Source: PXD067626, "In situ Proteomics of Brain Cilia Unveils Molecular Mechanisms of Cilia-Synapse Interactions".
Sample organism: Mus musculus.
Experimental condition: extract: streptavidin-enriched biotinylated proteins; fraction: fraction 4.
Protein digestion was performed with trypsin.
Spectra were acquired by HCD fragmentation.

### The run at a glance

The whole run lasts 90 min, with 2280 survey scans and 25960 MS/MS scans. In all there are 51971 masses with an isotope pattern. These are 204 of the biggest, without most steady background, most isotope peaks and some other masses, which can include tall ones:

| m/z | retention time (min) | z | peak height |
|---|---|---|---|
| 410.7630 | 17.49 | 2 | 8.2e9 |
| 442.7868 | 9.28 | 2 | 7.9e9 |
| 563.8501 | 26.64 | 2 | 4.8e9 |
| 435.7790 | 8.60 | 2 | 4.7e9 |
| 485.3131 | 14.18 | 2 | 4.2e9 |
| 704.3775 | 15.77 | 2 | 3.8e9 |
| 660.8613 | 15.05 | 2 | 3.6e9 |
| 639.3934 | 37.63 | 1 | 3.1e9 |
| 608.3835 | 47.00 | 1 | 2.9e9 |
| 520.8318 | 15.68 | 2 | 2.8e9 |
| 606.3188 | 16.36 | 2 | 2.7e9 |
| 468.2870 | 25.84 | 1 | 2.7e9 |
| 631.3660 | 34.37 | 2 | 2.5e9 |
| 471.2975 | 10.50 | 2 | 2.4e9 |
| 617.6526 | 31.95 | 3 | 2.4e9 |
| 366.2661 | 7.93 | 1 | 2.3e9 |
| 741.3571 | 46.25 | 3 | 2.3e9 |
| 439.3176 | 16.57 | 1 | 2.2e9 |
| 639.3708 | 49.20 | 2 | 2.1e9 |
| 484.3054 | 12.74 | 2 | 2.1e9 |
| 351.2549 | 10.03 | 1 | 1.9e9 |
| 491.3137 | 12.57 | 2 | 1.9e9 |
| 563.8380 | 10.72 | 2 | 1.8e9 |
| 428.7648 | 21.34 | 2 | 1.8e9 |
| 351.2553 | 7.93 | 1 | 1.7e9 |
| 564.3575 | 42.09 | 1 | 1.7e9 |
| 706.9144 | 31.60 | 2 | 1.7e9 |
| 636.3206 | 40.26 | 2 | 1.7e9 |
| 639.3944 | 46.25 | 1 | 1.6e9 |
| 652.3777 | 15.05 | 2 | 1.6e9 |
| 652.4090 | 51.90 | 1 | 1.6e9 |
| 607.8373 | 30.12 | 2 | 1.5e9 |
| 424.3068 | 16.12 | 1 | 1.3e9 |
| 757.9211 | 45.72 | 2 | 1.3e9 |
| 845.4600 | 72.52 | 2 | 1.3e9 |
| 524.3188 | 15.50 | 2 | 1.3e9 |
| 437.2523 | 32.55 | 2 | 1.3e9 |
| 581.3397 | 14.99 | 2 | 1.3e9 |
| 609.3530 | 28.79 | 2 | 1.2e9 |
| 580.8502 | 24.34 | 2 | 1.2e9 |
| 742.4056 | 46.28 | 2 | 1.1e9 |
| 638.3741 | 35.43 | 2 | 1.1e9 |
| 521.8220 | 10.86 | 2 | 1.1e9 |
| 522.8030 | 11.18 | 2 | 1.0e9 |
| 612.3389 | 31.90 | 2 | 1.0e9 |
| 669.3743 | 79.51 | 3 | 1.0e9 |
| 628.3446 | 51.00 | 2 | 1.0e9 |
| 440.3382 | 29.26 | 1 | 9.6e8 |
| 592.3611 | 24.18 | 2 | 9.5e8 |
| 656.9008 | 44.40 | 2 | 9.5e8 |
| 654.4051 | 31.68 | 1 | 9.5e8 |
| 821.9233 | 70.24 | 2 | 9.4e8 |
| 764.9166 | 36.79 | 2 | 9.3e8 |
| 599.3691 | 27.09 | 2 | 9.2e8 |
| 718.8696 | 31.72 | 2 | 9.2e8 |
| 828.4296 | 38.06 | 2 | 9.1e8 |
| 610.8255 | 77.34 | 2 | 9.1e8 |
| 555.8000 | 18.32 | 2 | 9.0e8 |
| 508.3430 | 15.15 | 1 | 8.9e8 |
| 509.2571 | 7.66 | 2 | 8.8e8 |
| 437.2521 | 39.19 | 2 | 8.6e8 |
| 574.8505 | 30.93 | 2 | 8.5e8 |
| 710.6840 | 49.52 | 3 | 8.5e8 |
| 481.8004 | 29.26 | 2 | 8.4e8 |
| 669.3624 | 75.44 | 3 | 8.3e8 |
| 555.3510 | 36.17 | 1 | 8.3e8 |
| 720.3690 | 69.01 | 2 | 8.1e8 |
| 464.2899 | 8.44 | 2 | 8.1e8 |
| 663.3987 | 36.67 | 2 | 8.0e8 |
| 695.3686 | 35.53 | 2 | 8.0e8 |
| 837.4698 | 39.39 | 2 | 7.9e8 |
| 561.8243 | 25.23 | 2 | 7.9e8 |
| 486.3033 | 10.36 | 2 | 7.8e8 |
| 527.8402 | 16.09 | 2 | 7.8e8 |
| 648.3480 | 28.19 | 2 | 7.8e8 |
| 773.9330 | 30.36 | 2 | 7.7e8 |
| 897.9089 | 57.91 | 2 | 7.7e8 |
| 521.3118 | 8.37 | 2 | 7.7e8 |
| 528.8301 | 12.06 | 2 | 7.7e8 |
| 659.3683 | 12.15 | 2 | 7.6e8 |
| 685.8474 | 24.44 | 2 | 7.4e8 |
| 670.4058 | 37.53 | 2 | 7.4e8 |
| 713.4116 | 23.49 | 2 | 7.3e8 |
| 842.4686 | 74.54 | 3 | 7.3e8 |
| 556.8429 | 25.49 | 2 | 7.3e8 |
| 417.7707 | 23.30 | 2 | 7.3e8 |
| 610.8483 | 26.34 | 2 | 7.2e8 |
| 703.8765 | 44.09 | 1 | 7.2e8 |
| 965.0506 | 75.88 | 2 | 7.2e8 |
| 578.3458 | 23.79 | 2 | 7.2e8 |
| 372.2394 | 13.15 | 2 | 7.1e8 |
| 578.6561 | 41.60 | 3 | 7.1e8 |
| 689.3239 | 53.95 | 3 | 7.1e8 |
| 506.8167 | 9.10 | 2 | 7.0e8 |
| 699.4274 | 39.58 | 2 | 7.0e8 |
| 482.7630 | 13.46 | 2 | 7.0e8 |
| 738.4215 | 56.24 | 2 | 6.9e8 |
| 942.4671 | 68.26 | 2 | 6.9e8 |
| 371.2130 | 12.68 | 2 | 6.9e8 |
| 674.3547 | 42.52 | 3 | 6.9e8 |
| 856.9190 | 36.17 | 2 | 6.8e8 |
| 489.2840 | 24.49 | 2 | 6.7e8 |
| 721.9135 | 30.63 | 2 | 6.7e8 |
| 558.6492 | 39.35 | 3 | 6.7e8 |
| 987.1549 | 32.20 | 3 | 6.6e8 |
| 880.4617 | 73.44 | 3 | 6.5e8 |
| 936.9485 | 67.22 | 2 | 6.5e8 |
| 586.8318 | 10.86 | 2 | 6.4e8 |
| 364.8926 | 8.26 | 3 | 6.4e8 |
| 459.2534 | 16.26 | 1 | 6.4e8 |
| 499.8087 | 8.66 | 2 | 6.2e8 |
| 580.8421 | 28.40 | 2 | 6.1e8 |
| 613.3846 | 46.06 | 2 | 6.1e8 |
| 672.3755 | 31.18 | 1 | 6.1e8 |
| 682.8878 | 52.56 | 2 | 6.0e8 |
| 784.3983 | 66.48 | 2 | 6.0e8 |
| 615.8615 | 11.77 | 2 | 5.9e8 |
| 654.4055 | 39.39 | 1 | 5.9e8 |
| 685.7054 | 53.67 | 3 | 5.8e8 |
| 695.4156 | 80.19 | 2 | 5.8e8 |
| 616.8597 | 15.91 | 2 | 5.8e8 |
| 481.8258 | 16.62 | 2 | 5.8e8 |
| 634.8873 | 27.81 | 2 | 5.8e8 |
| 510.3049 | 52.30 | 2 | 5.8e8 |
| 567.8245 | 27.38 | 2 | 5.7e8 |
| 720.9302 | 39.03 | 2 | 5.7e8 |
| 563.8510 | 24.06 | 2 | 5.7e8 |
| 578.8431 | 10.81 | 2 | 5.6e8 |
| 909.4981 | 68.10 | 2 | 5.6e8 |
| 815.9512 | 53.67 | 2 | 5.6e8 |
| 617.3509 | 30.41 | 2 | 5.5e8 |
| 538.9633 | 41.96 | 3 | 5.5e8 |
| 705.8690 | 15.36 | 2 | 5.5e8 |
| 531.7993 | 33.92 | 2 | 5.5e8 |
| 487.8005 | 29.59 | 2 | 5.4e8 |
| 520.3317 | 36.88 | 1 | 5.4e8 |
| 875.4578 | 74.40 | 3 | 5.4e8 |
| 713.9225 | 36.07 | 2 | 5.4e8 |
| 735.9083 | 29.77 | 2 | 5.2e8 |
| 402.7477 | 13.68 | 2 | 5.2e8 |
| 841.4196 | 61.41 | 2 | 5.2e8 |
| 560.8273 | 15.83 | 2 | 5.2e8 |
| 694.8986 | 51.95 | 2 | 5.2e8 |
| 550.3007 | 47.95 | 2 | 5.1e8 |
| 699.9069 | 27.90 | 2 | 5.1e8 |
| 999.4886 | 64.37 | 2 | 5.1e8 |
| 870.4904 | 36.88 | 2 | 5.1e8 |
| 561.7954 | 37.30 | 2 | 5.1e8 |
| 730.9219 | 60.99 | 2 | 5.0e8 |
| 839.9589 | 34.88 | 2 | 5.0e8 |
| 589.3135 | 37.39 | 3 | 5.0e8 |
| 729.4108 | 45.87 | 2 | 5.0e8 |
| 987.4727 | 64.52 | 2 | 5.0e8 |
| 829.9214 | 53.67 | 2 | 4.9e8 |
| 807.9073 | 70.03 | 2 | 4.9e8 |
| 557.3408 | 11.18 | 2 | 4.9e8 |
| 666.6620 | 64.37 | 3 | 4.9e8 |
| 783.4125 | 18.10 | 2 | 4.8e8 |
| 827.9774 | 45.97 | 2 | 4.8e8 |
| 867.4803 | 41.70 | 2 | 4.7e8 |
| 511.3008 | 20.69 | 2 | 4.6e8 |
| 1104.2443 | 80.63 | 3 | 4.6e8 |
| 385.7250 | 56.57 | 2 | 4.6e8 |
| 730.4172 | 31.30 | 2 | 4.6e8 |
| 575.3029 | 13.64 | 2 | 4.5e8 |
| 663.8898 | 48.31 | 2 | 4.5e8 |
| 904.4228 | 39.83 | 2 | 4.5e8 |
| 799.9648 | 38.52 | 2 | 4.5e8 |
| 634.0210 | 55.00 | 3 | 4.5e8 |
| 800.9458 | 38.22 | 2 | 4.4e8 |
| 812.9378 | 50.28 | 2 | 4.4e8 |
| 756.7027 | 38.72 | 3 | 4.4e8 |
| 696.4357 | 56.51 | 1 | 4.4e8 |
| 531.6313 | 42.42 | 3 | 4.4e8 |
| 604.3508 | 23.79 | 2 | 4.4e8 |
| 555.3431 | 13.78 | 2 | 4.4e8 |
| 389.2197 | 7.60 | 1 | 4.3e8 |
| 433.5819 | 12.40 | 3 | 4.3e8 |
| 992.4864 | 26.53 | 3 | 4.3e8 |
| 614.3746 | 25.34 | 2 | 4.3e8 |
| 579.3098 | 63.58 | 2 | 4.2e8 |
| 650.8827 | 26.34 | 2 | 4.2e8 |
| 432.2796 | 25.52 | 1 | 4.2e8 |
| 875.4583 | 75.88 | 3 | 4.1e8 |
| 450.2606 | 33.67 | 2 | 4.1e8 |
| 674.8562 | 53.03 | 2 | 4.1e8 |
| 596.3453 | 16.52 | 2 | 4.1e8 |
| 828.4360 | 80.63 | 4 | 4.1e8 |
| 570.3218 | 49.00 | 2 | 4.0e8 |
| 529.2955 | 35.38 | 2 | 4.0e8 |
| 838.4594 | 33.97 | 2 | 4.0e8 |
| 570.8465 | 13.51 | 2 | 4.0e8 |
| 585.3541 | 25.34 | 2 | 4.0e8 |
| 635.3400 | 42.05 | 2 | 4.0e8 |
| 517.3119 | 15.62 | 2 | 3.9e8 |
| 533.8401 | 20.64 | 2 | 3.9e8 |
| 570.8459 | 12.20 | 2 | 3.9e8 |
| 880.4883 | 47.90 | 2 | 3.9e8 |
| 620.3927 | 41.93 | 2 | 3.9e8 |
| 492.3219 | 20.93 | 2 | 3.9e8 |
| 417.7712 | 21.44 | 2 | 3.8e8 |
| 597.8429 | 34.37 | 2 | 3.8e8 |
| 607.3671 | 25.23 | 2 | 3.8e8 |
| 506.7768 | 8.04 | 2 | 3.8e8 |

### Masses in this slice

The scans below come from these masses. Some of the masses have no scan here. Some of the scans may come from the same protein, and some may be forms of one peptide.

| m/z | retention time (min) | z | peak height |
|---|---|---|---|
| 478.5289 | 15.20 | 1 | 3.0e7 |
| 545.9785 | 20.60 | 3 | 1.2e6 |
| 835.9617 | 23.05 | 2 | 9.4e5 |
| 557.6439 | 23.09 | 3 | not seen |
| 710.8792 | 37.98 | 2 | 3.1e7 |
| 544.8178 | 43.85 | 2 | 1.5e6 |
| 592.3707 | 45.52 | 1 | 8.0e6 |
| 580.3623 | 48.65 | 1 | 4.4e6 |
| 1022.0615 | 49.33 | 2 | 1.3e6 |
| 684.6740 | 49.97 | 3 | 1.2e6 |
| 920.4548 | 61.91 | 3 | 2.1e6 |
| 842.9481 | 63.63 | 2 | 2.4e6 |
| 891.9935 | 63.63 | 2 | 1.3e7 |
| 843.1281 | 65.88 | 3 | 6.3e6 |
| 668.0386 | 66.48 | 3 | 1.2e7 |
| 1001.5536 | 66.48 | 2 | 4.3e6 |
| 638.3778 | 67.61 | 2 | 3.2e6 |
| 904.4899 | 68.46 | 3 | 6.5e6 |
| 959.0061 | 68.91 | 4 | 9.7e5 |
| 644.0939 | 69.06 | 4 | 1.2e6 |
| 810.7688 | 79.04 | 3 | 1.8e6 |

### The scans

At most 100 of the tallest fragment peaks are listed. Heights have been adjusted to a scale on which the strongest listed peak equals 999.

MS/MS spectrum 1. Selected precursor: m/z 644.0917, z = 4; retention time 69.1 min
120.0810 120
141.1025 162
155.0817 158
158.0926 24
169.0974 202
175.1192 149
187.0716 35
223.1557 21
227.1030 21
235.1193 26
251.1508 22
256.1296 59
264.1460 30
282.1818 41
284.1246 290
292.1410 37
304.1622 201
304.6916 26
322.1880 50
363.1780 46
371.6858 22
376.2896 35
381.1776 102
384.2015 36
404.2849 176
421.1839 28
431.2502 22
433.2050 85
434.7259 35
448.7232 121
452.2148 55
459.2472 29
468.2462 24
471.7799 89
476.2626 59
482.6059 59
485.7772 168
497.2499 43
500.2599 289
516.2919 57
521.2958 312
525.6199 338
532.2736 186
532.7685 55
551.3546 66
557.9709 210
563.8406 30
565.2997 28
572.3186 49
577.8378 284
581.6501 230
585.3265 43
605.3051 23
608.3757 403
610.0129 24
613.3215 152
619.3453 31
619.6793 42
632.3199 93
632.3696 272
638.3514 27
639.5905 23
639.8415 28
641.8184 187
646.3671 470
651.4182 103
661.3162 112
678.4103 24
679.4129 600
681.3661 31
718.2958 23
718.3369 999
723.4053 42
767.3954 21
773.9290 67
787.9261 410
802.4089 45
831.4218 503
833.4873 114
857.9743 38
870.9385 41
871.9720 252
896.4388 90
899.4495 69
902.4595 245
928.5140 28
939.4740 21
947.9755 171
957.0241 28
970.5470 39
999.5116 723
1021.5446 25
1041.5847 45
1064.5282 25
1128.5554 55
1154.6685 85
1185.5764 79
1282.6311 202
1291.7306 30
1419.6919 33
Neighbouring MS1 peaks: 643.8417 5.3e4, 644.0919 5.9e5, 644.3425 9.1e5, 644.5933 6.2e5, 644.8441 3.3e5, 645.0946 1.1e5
Matched peaks:
120.0810,immonium F
141.1025,int(AP-CO)
155.0817,int(PG)
158.0926,y1-NH3
169.0974,int(AP)
175.1192,y1
187.0716,int(GE)
223.1557,int(LH-CO)
227.1030,int(EP)
235.1193,int(HP)
251.1508,int(LH)
282.1818,int(PAL)
284.1246,int(PGE)
292.1410,int(PGH)
304.1622,y2
322.1880,int(HAL)
363.1780,int(APGH)
376.2896,a1
381.1776,int(PGEP)
404.2849,b1
421.1839,int(HPGE)
431.2502,b10(3+)
433.2050,y3
452.2148,int(PGEPA)
459.2472,int(HALH)
468.2462,int(PALGE)
476.2626,int(PGHAL)
482.6059,b12(3+)
485.7772,b7(2+)
500.2599,y9(2+)
521.2958,b8(2+)
525.6199,b13(3+)
532.2736,y4
551.3546,b2
557.9709,b14(3+)
565.2997,int(PGEPAL)
577.8378,b9(2+)
581.6501,b15(3+)
608.3757,b3
613.3215,int(PGHALH)
619.3453,b16(3+)
619.6793,b16(3+) isotope
632.3199,y18(3+)
638.3514,b17(3+)
639.5905,p-H2O(4+)
639.8415,p-NH3(4+)
641.8184,y12(2+)
646.3671,b10(2+)
651.4182,a4
661.3162,y5
679.4129,b4
681.3661,b18(3+)
718.3369,y6
723.4053,b12(2+)
787.9261,b13(2+)
802.4089,y15(2+)
831.4218,y7
833.4873,b6
870.9385,y16(2+)
871.9720,b15(2+)
899.4495,y17(2+)
902.4595,y8
928.5140,b16(2+)
947.9755,y18(2+)
957.0241,b17(2+)
970.5470,b7
999.5116,y9
1021.5446,b18(2+)
1041.5847,b8
1128.5554,y10
1154.6685,b9
1185.5764,y11
1282.6311,y12
1291.7306,b10
1419.6919,y13
Proposed peptide: (+304.21)-VFGAPGHALHPGEPALGEVEER - high

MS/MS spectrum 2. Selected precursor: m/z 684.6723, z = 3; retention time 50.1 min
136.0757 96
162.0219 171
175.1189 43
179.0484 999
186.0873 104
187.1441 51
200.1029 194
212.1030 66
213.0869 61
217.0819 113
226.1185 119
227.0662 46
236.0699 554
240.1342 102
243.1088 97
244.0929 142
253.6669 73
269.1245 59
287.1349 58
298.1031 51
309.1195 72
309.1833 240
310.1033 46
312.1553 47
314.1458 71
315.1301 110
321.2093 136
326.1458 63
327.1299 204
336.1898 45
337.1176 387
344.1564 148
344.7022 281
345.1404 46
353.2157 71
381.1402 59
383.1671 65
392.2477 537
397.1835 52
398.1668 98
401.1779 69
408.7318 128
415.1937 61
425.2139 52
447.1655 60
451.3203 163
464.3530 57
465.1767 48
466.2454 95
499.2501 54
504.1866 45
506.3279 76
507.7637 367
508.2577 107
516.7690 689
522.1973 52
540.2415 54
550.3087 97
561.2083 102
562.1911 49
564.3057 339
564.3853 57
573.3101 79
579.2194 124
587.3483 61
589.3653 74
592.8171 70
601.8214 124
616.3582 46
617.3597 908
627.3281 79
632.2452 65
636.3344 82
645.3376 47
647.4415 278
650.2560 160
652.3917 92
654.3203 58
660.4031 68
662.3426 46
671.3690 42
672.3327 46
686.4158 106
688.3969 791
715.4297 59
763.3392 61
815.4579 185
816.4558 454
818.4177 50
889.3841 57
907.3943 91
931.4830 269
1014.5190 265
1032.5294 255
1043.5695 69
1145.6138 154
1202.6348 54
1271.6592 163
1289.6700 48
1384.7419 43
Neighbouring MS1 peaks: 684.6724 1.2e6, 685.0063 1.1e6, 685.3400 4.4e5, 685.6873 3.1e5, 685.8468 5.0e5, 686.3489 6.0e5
Matched peaks:
179.0484,y1
186.0873,int(GQ)
200.1029,int(QA)
217.0819,int(DT)
226.1185,int(PQ)
236.0699,y2
243.1088,int(GGQ)
244.0929,int(QD)
269.1245,int(GQT-H2O)
287.1349,int(GQT)
314.1458,int(AGGQ)
315.1301,int(AQD)
327.1299,int(QDT-H2O)
337.1176,y3
344.1564,int(GGQT)
345.1404,int(QDT)
392.2477,b1
425.2139,int(PQAQ)
447.1655,y4-H2O
465.1767,y4
504.1866,y5-H2O
522.1973,y5
540.2415,int(PQAQD)
561.2083,y6-H2O
562.1911,y6-NH3
579.2194,y6
589.3653,a3
617.3597,b3
632.2452,y7-H2O
650.2560,y7
660.4031,a4
671.3690,b4-NH3
688.3969,b4
763.3392,y8
816.4558,b5
889.3841,y10-H2O
907.3943,y10
931.4830,b6
1014.5190,b7-H2O
1032.5294,b7
1145.6138,b8
1202.6348,b9
1271.6592,b10-H2O
1289.6700,b10
1384.7419,b11-H2O
Proposed peptide: (+304.21)-SPQAQDTLGSLAGGQTGC(+57.02) - high

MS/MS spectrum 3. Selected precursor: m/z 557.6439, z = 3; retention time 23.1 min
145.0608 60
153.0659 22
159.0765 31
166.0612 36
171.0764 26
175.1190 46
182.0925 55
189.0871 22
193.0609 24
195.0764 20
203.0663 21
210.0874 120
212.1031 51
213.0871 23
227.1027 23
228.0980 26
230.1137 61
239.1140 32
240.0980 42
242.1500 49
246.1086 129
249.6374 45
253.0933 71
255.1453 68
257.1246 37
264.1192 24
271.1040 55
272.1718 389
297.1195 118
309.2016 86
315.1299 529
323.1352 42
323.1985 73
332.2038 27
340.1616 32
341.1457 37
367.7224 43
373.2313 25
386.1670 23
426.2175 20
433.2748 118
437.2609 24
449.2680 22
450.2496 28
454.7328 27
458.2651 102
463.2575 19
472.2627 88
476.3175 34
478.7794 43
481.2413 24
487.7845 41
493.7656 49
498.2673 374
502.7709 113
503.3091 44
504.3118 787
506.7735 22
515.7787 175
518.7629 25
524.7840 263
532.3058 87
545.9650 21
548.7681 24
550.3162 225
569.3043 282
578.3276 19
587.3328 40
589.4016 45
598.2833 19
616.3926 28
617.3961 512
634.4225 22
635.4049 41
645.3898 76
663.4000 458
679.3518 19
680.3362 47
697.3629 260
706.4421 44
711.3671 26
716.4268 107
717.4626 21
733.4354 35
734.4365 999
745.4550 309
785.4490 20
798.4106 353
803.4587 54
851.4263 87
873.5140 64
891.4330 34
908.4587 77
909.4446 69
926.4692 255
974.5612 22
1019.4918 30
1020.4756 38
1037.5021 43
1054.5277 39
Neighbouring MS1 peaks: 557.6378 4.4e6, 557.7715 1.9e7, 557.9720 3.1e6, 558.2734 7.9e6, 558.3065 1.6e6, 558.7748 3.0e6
Matched peaks:
175.1190,y1
212.1031,int(QT-H2O)
227.1027,int(PE)
230.1137,int(QT)
242.1500,int(LQ)
249.6374,y4(2+)
255.1453,y2-NH3
257.1246,int(QQ)
272.1718,y2
433.2748,b2
454.7328,y8-H2O(2+)
476.3175,a3
481.2413,y4-NH3
498.2673,y4
504.3118,b3
518.7629,y9-H2O(2+)
569.3043,y5
589.4016,a4
617.3961,b4
679.3518,y6-H2O
680.3362,y6-NH3
697.3629,y6
717.4626,a5
745.4550,b5
798.4106,y7
873.5140,b6
908.4587,y8-H2O
909.4446,y8-NH3
926.4692,y8
974.5612,b7
1037.5021,y9-NH3
1054.5277,y9
Proposed peptide: (+304.21)-GAALQQTQAPEPR - high

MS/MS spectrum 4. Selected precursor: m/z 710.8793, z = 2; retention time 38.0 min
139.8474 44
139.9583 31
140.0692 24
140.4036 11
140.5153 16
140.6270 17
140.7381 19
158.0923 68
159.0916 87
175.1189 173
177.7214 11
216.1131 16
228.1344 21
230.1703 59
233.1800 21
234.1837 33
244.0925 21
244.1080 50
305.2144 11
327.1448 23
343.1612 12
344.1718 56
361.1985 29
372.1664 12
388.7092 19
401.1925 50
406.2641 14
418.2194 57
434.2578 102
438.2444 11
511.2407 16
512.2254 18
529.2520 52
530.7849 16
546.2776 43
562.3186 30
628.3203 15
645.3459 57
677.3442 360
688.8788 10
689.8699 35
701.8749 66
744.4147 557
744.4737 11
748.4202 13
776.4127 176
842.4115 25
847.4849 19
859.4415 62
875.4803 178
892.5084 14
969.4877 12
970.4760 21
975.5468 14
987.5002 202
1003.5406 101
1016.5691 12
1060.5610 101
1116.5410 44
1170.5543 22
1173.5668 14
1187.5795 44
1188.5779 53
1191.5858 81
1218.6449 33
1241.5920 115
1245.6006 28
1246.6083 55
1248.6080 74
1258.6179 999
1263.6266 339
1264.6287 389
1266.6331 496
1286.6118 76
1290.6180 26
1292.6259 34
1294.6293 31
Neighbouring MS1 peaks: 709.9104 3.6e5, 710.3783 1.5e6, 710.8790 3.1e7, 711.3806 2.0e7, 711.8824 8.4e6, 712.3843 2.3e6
Matched peaks:
158.0923,y1-NH3
159.0916,immonium W
175.1189,y1
216.1131,int(GW-CO)
228.1344,int(VQ)
244.0925,int(QD)
244.1080,int(GW)
305.2144,intact tag
343.1612,int(QDV)
344.1718,y2-NH3
361.1985,y2
372.1664,int(QGW)
401.1925,y3-NH3
406.2641,a1
418.2194,y3
434.2578,b1
529.2520,y4-NH3
546.2776,y4
562.3186,b2
628.3203,y5-NH3
645.3459,y5
677.3442,b3
701.8749,p-H2O(2+)
744.4147,y6
748.4202,a4
776.4127,b4
842.4115,y7-NH3
847.4849,a5
859.4415,y7
875.4803,b5
969.4877,y8-H2O
970.4760,y8-NH3
975.5468,a6
987.5002,y8
1003.5406,b6
1060.5610,b7
Proposed peptide: (+304.21)-EQDVVQGWR - high

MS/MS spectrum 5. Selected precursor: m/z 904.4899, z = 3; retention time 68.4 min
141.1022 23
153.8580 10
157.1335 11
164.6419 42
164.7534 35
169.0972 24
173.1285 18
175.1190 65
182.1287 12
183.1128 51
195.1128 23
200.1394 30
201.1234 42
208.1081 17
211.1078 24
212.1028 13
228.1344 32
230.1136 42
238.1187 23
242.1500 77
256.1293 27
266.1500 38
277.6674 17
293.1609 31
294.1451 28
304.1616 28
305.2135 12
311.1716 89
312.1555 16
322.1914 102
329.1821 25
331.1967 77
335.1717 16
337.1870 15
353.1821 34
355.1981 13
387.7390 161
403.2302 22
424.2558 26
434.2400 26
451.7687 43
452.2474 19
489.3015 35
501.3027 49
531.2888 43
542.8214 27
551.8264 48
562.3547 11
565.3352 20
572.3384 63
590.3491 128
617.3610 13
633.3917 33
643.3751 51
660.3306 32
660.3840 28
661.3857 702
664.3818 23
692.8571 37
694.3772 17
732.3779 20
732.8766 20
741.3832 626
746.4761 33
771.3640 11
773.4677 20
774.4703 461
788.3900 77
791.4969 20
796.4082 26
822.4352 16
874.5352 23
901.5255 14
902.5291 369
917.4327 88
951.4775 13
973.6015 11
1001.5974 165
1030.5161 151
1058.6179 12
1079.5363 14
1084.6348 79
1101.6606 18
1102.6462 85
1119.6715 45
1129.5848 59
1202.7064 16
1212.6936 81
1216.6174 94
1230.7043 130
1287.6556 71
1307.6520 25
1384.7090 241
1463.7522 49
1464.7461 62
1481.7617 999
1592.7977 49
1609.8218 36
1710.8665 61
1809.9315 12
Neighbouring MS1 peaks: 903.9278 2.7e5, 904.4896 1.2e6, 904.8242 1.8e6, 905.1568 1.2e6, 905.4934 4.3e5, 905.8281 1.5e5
Matched peaks:
141.1022,int(PA-CO)
169.0972,int(PA)
173.1285,int(VT-CO)
175.1190,y1
183.1128,int(VT-H2O)
195.1128,int(PP)
200.1394,int(QV-CO)
201.1234,int(VT)
212.1028,int(TQ-H2O)
228.1344,int(QV)
230.1136,int(TQ)
238.1187,int(PAS-H2O)
242.1500,int(IQ)
256.1293,int(PAS)
266.1500,y4(2+)
304.1616,y2
305.2135,intact tag
311.1716,int(QVT-H2O)
329.1821,int(QVT)
353.1821,int(PPAS)
355.1981,int(PASV)
403.2302,y3
452.2474,int(PPASV)
489.3015,b2
531.2888,y4
562.3547,a3
565.3352,int(PPASVL)
572.3384,b3-H2O
590.3491,b3
633.3917,a4
643.3751,b4-H2O
660.3306,y5
661.3857,b4
692.8571,y12(2+)
732.3779,y13-H2O(2+)
732.8766,y13-NH3(2+)
741.3832,y13(2+)
746.4761,a5
771.3640,y6-NH3
774.4703,b5
788.3900,y6
796.4082,y14-H2O(2+)
874.5352,a6
902.5291,b6
917.4327,y7
973.6015,a7
1001.5974,b7
1030.5161,y8
1084.6348,b8-H2O
1102.6462,b8
1129.5848,y9
1202.7064,a9
1212.6936,b9-H2O
1216.6174,y10
1230.7043,b9
1287.6556,y11
1384.7090,y12
1463.7522,y13-H2O
1464.7461,y13-NH3
1481.7617,y13
1592.7977,y14-NH3
1609.8218,y14
1710.8665,y15
1809.9315,y16
Proposed peptide: (+304.21)-PSTAIQVTQPPASVLEQEQVER - high

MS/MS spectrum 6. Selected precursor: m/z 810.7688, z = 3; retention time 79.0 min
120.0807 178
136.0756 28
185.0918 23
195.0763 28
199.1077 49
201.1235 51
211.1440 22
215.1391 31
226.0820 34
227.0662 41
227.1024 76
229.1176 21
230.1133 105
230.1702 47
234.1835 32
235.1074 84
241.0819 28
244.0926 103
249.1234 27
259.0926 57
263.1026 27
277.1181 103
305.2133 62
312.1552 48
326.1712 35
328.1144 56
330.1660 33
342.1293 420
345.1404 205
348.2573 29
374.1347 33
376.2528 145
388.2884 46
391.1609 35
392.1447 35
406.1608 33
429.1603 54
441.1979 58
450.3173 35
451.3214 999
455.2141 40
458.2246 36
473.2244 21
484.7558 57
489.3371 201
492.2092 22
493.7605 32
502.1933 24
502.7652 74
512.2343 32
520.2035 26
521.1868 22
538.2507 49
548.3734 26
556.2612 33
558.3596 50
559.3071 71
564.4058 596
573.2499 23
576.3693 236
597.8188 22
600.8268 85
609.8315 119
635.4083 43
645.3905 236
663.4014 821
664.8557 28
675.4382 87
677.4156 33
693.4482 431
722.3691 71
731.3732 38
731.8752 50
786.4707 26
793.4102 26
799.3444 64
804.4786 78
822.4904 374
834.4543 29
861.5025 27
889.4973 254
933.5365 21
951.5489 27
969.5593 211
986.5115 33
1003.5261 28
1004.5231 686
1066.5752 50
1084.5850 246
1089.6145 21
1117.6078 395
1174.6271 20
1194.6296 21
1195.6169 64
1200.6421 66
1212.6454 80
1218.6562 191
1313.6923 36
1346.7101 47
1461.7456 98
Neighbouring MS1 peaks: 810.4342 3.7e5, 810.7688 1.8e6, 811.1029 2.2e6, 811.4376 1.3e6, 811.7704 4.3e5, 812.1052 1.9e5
Matched peaks:
120.0807,immonium F
185.0918,int(SP)
199.1077,int(PE-CO)
201.1235,int(LS)
215.1391,int(LT)
227.1024,int(PE)
229.1176,int(DL)
230.1133,int(TQ)
235.1074,int(DF-CO)
241.0819,int(EE-H2O)
244.0926,int(QD)
249.1234,int(FE-CO)
259.0926,int(EE)
263.1026,int(DF)
277.1181,int(FE)
305.2133,intact tag
312.1552,int(DLT-H2O)
330.1660,int(DLT)
342.1293,int(PED)
345.1404,int(TQD)
348.2573,a1
374.1347,int(DFE-H2O)
376.2528,b1
391.1609,int(QDF)
392.1447,int(DFE)
406.1608,int(FEE)
429.1603,int(SPED)
451.3214,y1
455.2141,int(PEDL)
458.2246,int(DLTQ)
489.3371,b2
492.2092,int(TQDF)
520.2035,int(QDFE)
521.1868,int(DFEE)
548.3734,a3
556.2612,int(PEDLT)
558.3596,b3-H2O
564.4058,y2
576.3693,b3
597.8188,y7-H2O(2+)
635.4083,a4
645.3905,b4-H2O
663.4014,b4
675.4382,y3-H2O
693.4482,y3
804.4786,y4-H2O
822.4904,y4
861.5025,a6
889.4973,b6
951.5489,y5-H2O
969.5593,y5
986.5115,b7-H2O
1004.5231,b7
1066.5752,y6-H2O
1084.5850,y6
1089.6145,a8
1117.6078,b8
1194.6296,y7-H2O
1195.6169,y7-NH3
1200.6421,b9-H2O
1212.6454,y7
1218.6562,b9
1313.6923,y8
1346.7101,b10
1461.7456,b11
Proposed peptide: (+304.21)-ALSSPEDLTQDFEELK(+304.21) - high

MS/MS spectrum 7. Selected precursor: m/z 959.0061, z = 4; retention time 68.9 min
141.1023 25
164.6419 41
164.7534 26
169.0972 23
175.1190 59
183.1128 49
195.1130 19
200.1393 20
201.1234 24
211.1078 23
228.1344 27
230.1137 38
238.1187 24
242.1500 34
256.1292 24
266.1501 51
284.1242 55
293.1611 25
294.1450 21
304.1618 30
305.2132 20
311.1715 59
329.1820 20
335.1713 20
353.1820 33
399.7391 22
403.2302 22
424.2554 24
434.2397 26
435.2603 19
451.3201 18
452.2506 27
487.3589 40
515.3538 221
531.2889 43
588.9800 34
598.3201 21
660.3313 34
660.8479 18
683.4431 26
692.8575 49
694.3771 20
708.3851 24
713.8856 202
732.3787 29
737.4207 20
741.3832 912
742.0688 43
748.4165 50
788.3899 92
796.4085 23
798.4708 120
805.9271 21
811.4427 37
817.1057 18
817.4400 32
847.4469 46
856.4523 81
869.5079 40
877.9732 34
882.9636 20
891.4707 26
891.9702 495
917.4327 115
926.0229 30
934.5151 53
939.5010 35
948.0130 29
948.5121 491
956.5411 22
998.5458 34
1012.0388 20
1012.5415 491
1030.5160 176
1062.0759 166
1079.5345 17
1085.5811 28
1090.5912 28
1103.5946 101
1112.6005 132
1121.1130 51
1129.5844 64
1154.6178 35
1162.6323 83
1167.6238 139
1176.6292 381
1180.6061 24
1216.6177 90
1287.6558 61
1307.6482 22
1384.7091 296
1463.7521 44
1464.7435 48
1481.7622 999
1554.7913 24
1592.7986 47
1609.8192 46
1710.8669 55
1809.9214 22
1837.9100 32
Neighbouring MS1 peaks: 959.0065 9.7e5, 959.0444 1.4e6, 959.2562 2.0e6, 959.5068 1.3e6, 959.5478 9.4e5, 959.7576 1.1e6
Compared with scan 5, this peptide measures about 1121.55 Da heavier. Shared peaks include scan 5's y11, y12, y12(2+), y13, y13(2+), y14, y15 and y16.
Matched peaks:
141.1023,int(PA-CO)
169.0972,int(PA)
175.1190,y1
183.1128,int(VT-H2O)
195.1130,int(PP)
200.1393,int(QV-CO)
201.1234,int(VT)
228.1344,int(QV)
230.1137,int(TQ)
238.1187,int(PAS-H2O)
242.1500,int(IQ)
256.1292,int(PAS)
266.1501,y4(2+)
284.1242,int(PAD)
304.1618,y2
305.2132,intact tag
311.1715,int(QVT-H2O)
329.1820,int(QVT)
353.1820,int(PPAS)
403.2302,y3
452.2506,int(PPASV)
487.3589,a2
515.3538,b2
531.2889,y4
598.3201,int(PSTAIQ)
660.3313,y5
683.4431,b4
692.8575,y12(2+)
713.8856,b11(2+)
732.3787,y13-H2O(2+)
741.3832,y13(2+)
788.3899,y6
796.4085,y14-H2O(2+)
798.4708,b5
805.9271,b13(2+)
847.4469,b14-H2O(2+)
856.4523,b14(2+)
869.5079,b6
882.9636,b15-H2O(2+)
891.9702,b15(2+)
917.4327,y7
939.5010,b16-H2O(2+)
948.5121,b16(2+)
956.5411,b7
1012.5415,b17(2+)
1030.5160,y8
1062.0759,b18(2+)
1085.5811,b8
1103.5946,b19-H2O(2+)
1112.6005,b19(2+)
1129.5844,y9
1167.6238,b20-H2O(2+)
1176.6292,b20(2+)
1216.6177,y10
1287.6558,y11
1384.7091,y12
1463.7521,y13-H2O
1464.7435,y13-NH3
1481.7622,y13
1592.7986,y14-NH3
1609.8192,y14
1710.8669,y15
1809.9214,y16
Proposed peptide: (+304.21)-PLPADASEQGRPSTAIQVTQPPASVLEQEQVER - high

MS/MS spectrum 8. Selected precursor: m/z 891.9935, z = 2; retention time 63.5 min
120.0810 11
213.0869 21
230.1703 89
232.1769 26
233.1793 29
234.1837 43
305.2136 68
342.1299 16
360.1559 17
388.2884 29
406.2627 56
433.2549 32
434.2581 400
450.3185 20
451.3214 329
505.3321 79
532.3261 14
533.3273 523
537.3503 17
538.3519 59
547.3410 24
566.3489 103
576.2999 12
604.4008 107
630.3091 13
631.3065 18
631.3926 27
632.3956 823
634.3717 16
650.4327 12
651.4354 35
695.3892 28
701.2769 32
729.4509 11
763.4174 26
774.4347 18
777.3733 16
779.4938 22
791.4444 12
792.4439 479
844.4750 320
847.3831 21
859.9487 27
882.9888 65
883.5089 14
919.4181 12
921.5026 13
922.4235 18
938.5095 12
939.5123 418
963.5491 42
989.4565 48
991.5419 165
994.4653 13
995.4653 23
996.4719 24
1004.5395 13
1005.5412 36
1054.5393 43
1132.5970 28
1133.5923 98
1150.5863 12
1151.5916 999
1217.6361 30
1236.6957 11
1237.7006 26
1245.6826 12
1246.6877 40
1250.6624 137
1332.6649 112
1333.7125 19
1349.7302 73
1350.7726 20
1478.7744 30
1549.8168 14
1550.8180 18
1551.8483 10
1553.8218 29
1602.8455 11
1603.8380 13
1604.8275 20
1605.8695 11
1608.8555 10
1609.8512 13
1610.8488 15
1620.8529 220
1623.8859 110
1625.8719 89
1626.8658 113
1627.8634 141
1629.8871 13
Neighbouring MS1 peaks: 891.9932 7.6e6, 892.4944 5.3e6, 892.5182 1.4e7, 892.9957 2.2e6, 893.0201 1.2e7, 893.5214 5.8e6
Matched peaks:
120.0810,immonium F
213.0869,int(PD)
305.2136,intact tag
342.1299,int(PED)
360.1559,int(PDF)
406.2627,a1
434.2581,b1
451.3214,y1
505.3321,a2
533.3273,b2
566.3489,y2
576.2999,y7(2+)
604.4008,a3
632.3956,b3
695.3892,y3
701.2769,int(PDFPED)
729.4509,b4
774.4347,y4-H2O
792.4439,y4
844.4750,b5
882.9888,p-H2O(2+)
921.5026,y5-H2O
939.5123,y5
963.5491,a6
991.5419,b6
1054.5393,y6
1133.5923,y7-H2O
1151.5916,y7
1217.6361,b8
1250.6624,y8
1332.6649,b9
1349.7302,y9
Proposed peptide: (+304.21)-EVVPDFPEDK(+304.21) - high
Probably co-isolated: (+304.21)-EISEELQISK(+304.21), charge 2, m/z 892.52; its peaks: y2 538.3519, b2 547.3410, b3 634.3717, y3 651.4354, b4 763.4174, y4 779.4938, b6 1005.5412, y8 1237.7006, b8 1246.6877, b9 1333.7125

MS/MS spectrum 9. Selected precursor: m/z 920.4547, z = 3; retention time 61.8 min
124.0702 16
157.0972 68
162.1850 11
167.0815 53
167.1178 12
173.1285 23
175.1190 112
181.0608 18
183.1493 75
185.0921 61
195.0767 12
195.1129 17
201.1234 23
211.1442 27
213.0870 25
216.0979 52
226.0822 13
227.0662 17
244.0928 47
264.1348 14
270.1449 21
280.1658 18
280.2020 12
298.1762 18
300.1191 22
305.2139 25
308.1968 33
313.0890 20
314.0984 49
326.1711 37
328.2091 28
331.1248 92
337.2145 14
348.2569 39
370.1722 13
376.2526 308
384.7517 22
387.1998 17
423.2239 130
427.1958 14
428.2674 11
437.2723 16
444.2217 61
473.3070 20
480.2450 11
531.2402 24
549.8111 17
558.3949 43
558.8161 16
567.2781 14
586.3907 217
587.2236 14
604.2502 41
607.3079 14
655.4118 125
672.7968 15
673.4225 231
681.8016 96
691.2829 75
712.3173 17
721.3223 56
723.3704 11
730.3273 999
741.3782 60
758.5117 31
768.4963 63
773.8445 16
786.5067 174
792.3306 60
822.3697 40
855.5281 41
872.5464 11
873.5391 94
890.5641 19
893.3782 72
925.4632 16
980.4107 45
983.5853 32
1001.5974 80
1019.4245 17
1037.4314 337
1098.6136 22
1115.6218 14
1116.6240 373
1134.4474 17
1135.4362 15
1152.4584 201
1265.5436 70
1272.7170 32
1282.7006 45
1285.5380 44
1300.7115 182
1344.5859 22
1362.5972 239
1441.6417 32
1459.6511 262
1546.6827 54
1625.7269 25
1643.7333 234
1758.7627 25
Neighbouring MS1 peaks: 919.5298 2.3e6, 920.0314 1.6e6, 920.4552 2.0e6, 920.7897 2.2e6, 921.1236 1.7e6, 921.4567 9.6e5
Matched peaks:
157.0972,int(PS-CO)
167.0815,int(PS-H2O)
167.1178,int(PP-CO)
173.1285,int(IS-CO)
175.1190,y1
183.1493,int(PI-CO)
185.0921,int(PS)
195.1129,int(PP)
201.1234,int(IS)
211.1442,int(PI)
213.0870,int(DP)
216.0979,int(SQ)
244.0928,int(QD)
280.1658,int(PIS-H2O)
298.1762,int(PIS)
300.1191,int(DPS)
305.2139,intact tag
308.1968,int(PPL)
326.1711,int(PLN(+0.98))
331.1248,int(SQD)
348.2569,a1
370.1722,y3-NH3
376.2526,b1
387.1998,y3
423.2239,int(PPLN(+0.98))
427.1958,y4-NH3
444.2217,y4
473.3070,b2
480.2450,int(PPLN(+0.98)G)
558.3949,a3
567.2781,int(PPLN(+0.98)GS)
586.3907,b3
587.2236,y5-NH3
604.2502,y5
607.3079,int(PSPPLN(+0.98))
655.4118,b4-H2O
672.7968,y13-H2O(2+)
673.4225,b4
681.8016,y13(2+)
691.2829,y6
721.3223,y14-H2O(2+)
730.3273,y14(2+)
758.5117,a5
768.4963,b5-H2O
773.8445,y15(2+)
786.5067,b5
792.3306,y7
822.3697,y16(2+)
855.5281,b6-H2O
873.5391,b6
893.3782,y8
980.4107,y9
983.5853,b7-H2O
1001.5974,b7
1019.4245,y10-H2O
1037.4314,y10
1098.6136,b8-H2O
1116.6240,b8
1134.4474,y11-H2O
1135.4362,y11-NH3
1152.4584,y11
1265.5436,y12
1272.7170,a10
1282.7006,b10-H2O
1300.7115,b10
1344.5859,y13-H2O
1362.5972,y13
1441.6417,y14-H2O
1459.6511,y14
1546.6827,y15
1625.7269,y16-H2O
1643.7333,y16
1758.7627,y17
Proposed peptide: (+304.21)-APISLSQDPSPPLN(+0.98)GSTTSC(+57.02)GPDR - high

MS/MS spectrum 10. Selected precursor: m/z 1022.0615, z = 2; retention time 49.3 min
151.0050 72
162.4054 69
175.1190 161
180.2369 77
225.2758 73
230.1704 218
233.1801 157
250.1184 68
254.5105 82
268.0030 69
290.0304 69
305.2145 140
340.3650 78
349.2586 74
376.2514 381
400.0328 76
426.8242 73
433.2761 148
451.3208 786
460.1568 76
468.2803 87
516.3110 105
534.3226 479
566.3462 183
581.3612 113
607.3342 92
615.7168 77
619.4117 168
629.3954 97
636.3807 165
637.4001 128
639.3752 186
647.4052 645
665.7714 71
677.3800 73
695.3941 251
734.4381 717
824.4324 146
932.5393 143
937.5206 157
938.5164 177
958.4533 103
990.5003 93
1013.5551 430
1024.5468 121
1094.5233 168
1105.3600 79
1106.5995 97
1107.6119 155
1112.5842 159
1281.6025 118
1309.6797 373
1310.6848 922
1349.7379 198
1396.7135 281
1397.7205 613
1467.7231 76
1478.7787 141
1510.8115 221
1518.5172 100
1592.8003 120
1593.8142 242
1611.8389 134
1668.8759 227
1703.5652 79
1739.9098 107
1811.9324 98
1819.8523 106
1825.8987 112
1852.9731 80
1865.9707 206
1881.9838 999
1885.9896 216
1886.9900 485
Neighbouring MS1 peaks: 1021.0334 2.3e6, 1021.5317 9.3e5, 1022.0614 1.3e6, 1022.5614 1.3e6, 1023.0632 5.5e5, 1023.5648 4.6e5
Matched peaks:
305.2145,intact tag
376.2514,b1
433.2761,b2
451.3208,y1
516.3110,b3-H2O
534.3226,b3
566.3462,y2
619.4117,a4
629.3954,b4-H2O
647.4052,b4
677.3800,y3-H2O
695.3941,y3
734.4381,b5
824.4324,y4
932.5393,b7
937.5206,y5
938.5164,y5 isotope
1013.5551,p-NH3(2+)
1024.5468,y6
1106.5995,b9
1309.6797,y9
1396.7135,y10
1592.8003,b13
1593.8142,y12-NH3
Proposed peptide: (+304.21)-AGTISPTSSLEEDK(+304.21) - high

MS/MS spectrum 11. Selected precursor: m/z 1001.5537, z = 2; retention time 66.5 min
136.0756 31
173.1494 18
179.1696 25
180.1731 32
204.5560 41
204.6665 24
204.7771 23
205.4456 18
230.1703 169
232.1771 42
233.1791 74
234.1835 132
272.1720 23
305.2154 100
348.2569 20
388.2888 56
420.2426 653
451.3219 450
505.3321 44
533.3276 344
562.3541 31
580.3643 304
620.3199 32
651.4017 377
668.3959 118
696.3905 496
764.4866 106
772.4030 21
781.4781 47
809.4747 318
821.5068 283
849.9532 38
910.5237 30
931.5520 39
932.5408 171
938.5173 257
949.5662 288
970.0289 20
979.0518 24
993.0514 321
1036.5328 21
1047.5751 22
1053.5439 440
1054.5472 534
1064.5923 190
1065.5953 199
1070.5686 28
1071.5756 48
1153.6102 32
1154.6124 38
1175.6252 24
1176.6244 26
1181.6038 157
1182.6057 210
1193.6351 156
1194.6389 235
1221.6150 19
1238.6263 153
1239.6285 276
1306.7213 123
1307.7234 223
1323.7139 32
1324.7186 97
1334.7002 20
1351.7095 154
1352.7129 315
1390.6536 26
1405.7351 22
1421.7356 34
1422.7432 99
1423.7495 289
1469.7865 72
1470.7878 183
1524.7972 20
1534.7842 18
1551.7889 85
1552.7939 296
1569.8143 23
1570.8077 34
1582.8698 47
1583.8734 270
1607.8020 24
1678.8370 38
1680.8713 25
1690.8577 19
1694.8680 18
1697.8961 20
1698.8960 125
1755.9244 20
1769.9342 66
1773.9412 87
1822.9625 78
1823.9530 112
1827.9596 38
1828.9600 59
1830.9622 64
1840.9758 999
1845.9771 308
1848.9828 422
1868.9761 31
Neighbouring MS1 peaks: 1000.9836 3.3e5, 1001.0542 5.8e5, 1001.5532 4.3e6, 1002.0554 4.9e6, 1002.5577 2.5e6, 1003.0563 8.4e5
Matched peaks:
136.0756,immonium Y
305.2154,intact tag
420.2426,b1
451.3219,y1
505.3321,a2
533.3276,b2
562.3541,y2-H2O
580.3643,y2
651.4017,y3
668.3959,a3
696.3905,b3
764.4866,y4
781.4781,a4
809.4747,b4
821.5068,y5
910.5237,a5
931.5520,y6-H2O
932.5408,y6-NH3
938.5173,b5
949.5662,y6
993.0514,p-NH3(2+)
1047.5751,y7-NH3
1053.5439,b6
1054.5472,b6 isotope
1064.5923,y7
1065.5953,y7 isotope
1153.6102,a7
1154.6124,a7 isotope
1175.6252,y8-H2O
1176.6244,y8-H2O isotope
1181.6038,b7
1182.6057,b7 isotope
1193.6351,y8
1238.6263,b8
1306.7213,y9
1323.7139,a9
1351.7095,b9
1422.7432,b10
1469.7865,y10
1551.7889,b11
1582.8698,y11
Proposed peptide: (+304.21)-DLYLEDQGLAEK(+304.21) - high

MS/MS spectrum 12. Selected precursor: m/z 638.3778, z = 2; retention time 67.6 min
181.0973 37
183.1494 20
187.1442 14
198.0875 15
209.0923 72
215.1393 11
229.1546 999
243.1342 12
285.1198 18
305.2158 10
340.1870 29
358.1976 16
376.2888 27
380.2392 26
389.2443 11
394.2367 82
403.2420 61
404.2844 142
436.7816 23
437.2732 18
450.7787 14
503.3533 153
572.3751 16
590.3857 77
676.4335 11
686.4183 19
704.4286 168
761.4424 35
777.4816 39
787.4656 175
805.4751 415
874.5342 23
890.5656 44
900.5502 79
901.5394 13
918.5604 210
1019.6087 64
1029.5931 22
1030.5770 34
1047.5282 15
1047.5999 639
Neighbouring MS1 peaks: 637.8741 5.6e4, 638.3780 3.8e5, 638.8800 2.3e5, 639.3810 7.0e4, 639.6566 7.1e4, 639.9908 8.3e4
Matched peaks:
187.1442,int(TI-CO)
215.1393,int(TI)
229.1546,y2
243.1342,int(IE)
305.2158,intact tag
340.1870,y3-H2O
358.1976,y3
376.2888,a1
404.2844,b1
503.3533,b2
572.3751,b3-H2O
590.3857,b3
676.4335,a4
686.4183,b4-H2O
704.4286,b4
777.4816,a5
787.4656,b5-H2O
805.4751,b5
890.5656,a6
900.5502,b6-H2O
901.5394,b6-NH3
918.5604,b6
1019.6087,a7
1029.5931,b7-H2O
1030.5770,b7-NH3
1047.5999,b7
Proposed peptide: (+304.21)-VVSNTIEPL - high

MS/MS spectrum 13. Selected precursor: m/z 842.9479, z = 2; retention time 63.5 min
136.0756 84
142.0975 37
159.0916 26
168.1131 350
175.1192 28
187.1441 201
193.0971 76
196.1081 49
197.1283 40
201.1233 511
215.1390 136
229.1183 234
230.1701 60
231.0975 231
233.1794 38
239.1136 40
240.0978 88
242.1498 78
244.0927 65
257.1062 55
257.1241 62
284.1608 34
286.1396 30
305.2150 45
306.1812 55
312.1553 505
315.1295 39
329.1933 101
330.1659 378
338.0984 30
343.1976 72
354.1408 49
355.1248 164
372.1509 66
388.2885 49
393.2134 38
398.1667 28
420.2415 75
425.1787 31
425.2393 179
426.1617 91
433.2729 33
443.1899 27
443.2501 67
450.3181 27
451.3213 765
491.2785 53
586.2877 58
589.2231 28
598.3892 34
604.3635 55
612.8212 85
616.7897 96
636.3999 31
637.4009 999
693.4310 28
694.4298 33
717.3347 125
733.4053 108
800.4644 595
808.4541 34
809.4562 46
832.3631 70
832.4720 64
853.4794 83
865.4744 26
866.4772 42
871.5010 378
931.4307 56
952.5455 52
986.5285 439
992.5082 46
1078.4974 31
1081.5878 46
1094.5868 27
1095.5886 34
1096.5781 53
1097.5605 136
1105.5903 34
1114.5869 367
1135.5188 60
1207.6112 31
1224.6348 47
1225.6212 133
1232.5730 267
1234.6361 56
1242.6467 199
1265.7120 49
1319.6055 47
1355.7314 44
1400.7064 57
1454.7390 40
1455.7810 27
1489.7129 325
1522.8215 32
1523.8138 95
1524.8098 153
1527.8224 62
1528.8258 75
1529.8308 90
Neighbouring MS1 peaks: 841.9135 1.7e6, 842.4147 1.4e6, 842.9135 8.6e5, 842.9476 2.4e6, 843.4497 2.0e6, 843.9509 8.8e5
Matched peaks:
136.0756,immonium Y
159.0916,immonium W
187.1441,int(IT-CO)
197.1283,int(IT-H2O)
201.1233,a2
215.1390,int(IT)
229.1183,b2
242.1498,int(LQ)
244.0927,int(QD)
257.1241,int(QQ)
305.2150,intact tag
312.1553,b3-H2O
315.1295,int(QDA)
330.1659,b3
343.1976,int(TLQ)
372.1509,int(QQD)
425.2393,b4-H2O
443.1899,int(QQDA)
443.2501,b4
451.3213,y1
612.8212,y7-H2O(2+)
637.4009,y2
800.4644,y3
871.5010,y4
986.5285,y5
1096.5781,y6-H2O
1097.5605,y6-NH3
1114.5869,y6
1224.6348,y7-H2O
1225.6212,y7-NH3
1242.6467,y7
1355.7314,y8
Proposed peptide: DITLQQDAYWK(+304.21) - high

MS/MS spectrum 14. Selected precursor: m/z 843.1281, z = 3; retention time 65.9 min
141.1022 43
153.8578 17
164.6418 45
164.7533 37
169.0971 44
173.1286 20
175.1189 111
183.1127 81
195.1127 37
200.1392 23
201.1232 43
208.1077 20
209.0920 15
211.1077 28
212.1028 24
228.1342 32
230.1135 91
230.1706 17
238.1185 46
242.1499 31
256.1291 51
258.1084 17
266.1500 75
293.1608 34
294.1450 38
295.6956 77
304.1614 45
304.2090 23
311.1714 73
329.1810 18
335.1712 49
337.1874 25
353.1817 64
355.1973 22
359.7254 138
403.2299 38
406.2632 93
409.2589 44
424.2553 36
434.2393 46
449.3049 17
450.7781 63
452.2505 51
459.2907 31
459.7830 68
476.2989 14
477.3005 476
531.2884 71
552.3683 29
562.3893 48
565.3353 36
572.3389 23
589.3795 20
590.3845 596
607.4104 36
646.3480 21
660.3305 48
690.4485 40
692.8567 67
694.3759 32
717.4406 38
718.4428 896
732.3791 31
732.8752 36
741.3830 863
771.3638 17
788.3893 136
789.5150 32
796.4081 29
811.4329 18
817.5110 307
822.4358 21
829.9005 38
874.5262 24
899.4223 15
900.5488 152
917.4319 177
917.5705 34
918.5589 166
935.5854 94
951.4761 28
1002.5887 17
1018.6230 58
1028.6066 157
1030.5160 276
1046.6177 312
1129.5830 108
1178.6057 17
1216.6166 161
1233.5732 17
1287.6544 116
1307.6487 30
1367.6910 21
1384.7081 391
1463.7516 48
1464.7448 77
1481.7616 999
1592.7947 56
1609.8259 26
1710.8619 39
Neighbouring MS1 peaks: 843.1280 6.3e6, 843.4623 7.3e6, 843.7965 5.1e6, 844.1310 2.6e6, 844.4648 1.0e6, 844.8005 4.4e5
Against scan 5, this peptide measures about 184.09 Da lighter. Shared peaks include that scan's y10, y11, y12, y12(2+), y13, y13(2+), y14 and y15. Moved by the same mass: that scan's b3 to 406.2632 (b1 here), b4 to 477.3005 (b2 here), b5 to 590.3845 (b3 here), b6 to 718.4428 (b4 here), b7 to 817.5110 (b5 here).
Matched peaks:
141.1022,int(PA-CO)
169.0971,int(PA)
173.1286,int(VT-CO)
175.1189,y1
183.1127,int(VT-H2O)
195.1127,int(PP)
200.1392,int(QV-CO)
201.1232,int(VT)
212.1028,int(TQ-H2O)
228.1342,int(QV)
230.1135,int(TQ)
238.1185,int(PAS-H2O)
242.1499,int(IQ)
256.1291,int(PAS)
258.1084,int(EQ)
266.1500,y4(2+)
304.1614,y2
311.1714,int(QVT-H2O)
329.1810,int(QVT)
353.1817,int(PPAS)
355.1973,int(PASV)
403.2299,y3
406.2632,b1
449.3049,a2
452.2505,int(PPASV)
459.2907,b2-H2O
477.3005,b2
531.2884,y4
562.3893,a3
565.3353,int(PPASVL)
590.3845,b3
660.3305,y5
690.4485,a4
692.8567,y12(2+)
718.4428,b4
732.3791,y13-H2O(2+)
732.8752,y13-NH3(2+)
741.3830,y13(2+)
771.3638,y6-NH3
788.3893,y6
789.5150,a5
796.4081,y14-H2O(2+)
817.5110,b5
899.4223,y7-H2O
900.5488,b6-H2O
917.4319,y7
918.5589,b6
1018.6230,a7
1028.6066,b7-H2O
1030.5160,y8
1046.6177,b7
1129.5830,y9
1216.6166,y10
1287.6544,y11
1367.6910,y12-NH3
1384.7081,y12
1463.7516,y13-H2O
1464.7448,y13-NH3
1481.7616,y13
1592.7947,y14-NH3
1609.8259,y14
1710.8619,y15
Proposed peptide: (+304.21)-TAIQVTQPPASVLEQEQVER - high

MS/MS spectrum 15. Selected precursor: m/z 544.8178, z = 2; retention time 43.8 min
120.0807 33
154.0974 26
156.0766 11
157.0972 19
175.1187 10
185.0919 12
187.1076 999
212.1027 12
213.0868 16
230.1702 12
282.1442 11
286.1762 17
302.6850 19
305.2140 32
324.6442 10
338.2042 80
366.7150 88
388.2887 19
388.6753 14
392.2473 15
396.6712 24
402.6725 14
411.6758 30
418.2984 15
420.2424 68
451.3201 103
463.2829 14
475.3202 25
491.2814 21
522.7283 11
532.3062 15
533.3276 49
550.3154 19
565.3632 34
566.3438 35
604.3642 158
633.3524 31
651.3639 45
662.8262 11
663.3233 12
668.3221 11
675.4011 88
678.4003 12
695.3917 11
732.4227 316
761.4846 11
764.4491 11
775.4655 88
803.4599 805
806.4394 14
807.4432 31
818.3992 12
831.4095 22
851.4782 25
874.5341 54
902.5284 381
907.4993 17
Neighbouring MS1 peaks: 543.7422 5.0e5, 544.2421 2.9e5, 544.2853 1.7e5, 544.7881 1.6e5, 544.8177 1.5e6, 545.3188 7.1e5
Matched peaks:
187.1076,y2
286.1762,y3
305.2140,intact tag
392.2473,a1
420.2424,b1
533.3276,b2
604.3642,b3
675.4011,b4
732.4227,b5
775.4655,a6
803.4599,b6
874.5341,a7
902.5284,b7
Proposed peptide: (+304.21)-DLAAGAVPA - high

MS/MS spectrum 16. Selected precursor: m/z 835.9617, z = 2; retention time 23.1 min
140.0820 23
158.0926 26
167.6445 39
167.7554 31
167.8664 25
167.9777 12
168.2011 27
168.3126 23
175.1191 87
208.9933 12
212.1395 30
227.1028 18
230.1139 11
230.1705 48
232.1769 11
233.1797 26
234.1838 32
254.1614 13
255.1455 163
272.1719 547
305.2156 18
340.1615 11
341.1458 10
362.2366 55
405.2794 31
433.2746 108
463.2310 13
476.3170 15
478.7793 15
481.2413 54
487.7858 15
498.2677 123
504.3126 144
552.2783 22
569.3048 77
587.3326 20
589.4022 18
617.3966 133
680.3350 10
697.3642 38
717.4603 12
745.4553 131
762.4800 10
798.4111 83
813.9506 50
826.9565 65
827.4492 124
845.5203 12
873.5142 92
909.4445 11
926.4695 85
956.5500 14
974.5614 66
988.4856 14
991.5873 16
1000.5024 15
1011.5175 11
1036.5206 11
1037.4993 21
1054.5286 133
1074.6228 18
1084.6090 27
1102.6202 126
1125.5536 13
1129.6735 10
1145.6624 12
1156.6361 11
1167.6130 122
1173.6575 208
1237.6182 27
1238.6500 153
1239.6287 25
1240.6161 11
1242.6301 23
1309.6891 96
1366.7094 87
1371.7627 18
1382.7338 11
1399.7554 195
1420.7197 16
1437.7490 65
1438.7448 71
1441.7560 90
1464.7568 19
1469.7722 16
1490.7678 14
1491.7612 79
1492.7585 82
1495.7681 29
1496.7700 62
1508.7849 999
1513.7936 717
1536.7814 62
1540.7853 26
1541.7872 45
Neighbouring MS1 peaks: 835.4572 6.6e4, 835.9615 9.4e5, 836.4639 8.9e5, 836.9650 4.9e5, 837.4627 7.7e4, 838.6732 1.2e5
Same neutral mass as scan 3, at another charge and at about the same time. Recurring here: scan 3's y1, y2, y4, y5, y6, y7, y8 and y9.
Matched peaks:
158.0926,y1-NH3
175.1191,y1
227.1028,int(PE)
230.1139,int(QT)
254.1614,y2-H2O
255.1455,y2-NH3
272.1719,y2
305.2156,intact tag
362.2366,b1
405.2794,a2
433.2746,b2
476.3170,a3
481.2413,y4-NH3
498.2677,y4
504.3126,b3
552.2783,y5-NH3
569.3048,y5
589.4022,a4
617.3966,b4
680.3350,y6-NH3
697.3642,y6
717.4603,a5
745.4553,b5
798.4111,y7
826.9565,p-H2O(2+)
827.4492,p-NH3(2+)
845.5203,a6
873.5142,b6
909.4445,y8-NH3
926.4695,y8
956.5500,b7-H2O
974.5614,b7
1036.5206,y9-H2O
1037.4993,y9-NH3
1054.5286,y9
1074.6228,a8
1084.6090,b8-H2O
1102.6202,b8
1145.6624,a9
1156.6361,b9-NH3
1167.6130,y10
1173.6575,b9
1238.6500,y11
1309.6891,y12
1371.7627,a11
1382.7338,b11-NH3
1399.7554,b11
Proposed peptide: (+304.21)-GAALQQTQAPEPR - high

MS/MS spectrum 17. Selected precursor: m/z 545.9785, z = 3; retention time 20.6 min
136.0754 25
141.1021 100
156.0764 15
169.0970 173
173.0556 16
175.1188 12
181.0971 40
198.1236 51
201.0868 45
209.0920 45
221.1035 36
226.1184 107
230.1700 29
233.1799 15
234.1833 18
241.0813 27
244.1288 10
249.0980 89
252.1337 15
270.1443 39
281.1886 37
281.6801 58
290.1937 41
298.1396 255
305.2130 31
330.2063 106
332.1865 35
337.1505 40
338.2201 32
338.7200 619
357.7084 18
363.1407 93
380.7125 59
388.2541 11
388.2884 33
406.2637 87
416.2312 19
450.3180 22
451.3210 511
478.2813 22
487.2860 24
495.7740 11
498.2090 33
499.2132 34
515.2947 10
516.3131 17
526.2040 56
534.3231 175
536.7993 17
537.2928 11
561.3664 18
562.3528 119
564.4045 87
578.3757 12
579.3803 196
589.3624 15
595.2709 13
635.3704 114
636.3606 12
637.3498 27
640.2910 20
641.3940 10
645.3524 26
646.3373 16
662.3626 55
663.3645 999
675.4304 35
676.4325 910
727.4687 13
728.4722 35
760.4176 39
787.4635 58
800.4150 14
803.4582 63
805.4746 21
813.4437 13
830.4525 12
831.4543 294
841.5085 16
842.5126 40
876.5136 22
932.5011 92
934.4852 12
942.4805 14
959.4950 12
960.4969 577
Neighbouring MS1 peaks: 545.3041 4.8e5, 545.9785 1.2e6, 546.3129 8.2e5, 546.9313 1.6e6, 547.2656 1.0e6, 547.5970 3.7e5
Matched peaks:
141.1021,int(PA-CO)
169.0970,int(PA)
198.1236,int(PQ-CO)
201.0868,int(AE)
226.1184,int(PQ)
281.6801,y2-NH3(2+)
290.1937,y2(2+)
298.1396,int(EPA)
305.2130,intact tag
330.2063,y3-NH3(2+)
338.7200,y3(2+)
406.2637,b1
451.3210,y1
478.2813,y6-H2O(2+)
487.2860,y6(2+)
516.3131,b2-H2O
534.3231,b2
561.3664,y2-H2O
562.3528,y2-NH3
579.3803,y2
635.3704,a3
645.3524,b3-H2O
646.3373,b3-NH3
663.3645,b3
676.4325,y3
760.4176,b4
787.4635,y4-H2O
803.4582,a5
805.4746,y4
813.4437,b5-H2O
831.4543,b5
876.5136,y5
932.5011,a6
942.4805,b6-H2O
960.4969,b6
Proposed peptide: (+304.21)-TQEPAEPQK(+304.21) - high

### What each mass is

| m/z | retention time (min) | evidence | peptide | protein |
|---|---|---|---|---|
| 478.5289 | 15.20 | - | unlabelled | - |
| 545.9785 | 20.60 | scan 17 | (+304.21)-TQEPAEPQK(+304.21) | Map1a |
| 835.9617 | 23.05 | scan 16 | (+304.21)-GAALQQTQAPEPR | Map1a |
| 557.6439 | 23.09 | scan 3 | (+304.21)-GAALQQTQAPEPR | Map1a |
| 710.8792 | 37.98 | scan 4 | (+304.21)-EQDVVQGWR | Map1a |
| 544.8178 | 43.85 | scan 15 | (+304.21)-DLAAGAVPA | Map1a |
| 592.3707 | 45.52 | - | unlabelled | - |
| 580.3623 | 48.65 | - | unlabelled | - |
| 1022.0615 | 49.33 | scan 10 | (+304.21)-AGTISPTSSLEEDK(+304.21) | Map1a |
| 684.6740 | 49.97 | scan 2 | (+304.21)-SPQAQDTLGSLAGGQTGC(+57.02) | Map1a |
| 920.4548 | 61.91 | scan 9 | (+304.21)-APISLSQDPSPPLN(+0.98)GSTTSC(+57.02)GPDR | Map1a |
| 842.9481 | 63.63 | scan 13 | DITLQQDAYWK(+304.21) | Map1a |
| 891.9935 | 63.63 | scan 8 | (+304.21)-EVVPDFPEDK(+304.21) | Map1a |
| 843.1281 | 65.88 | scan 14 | (+304.21)-TAIQVTQPPASVLEQEQVER | Map1a |
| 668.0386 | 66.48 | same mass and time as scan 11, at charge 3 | (+304.21)-DLYLEDQGLAEK(+304.21) | Map1a |
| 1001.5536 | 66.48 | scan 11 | (+304.21)-DLYLEDQGLAEK(+304.21) | Map1a |
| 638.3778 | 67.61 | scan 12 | (+304.21)-VVSNTIEPL | Map1a |
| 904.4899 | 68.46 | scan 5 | (+304.21)-PSTAIQVTQPPASVLEQEQVER | Map1a |
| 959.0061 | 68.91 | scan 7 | (+304.21)-PLPADASEQGRPSTAIQVTQPPASVLEQEQVER | Map1a |
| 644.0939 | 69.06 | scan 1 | (+304.21)-VFGAPGHALHPGEPALGEVEER | Map1a |
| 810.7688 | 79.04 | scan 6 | (+304.21)-ALSSPEDLTQDFEELK(+304.21) | Map1a |

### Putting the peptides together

- Scans 1, 2, 3, 4, 5, 6, 7, 8, 9, 10, 11, 12, 13, 14, 15, 16 and 17: 16 peptides of Microtubule-associated protein 1A (Map1a, Q9QYR6). These scans cover residues 179-187, 298-306, 524-539, 558-590, 593-602, 891-904, 957-978, 1062-1079, 1113-1121, 1419-1430, 1438-1450, 1623-1631, 1660-1670 and 2039-2062 of its 2776 residues.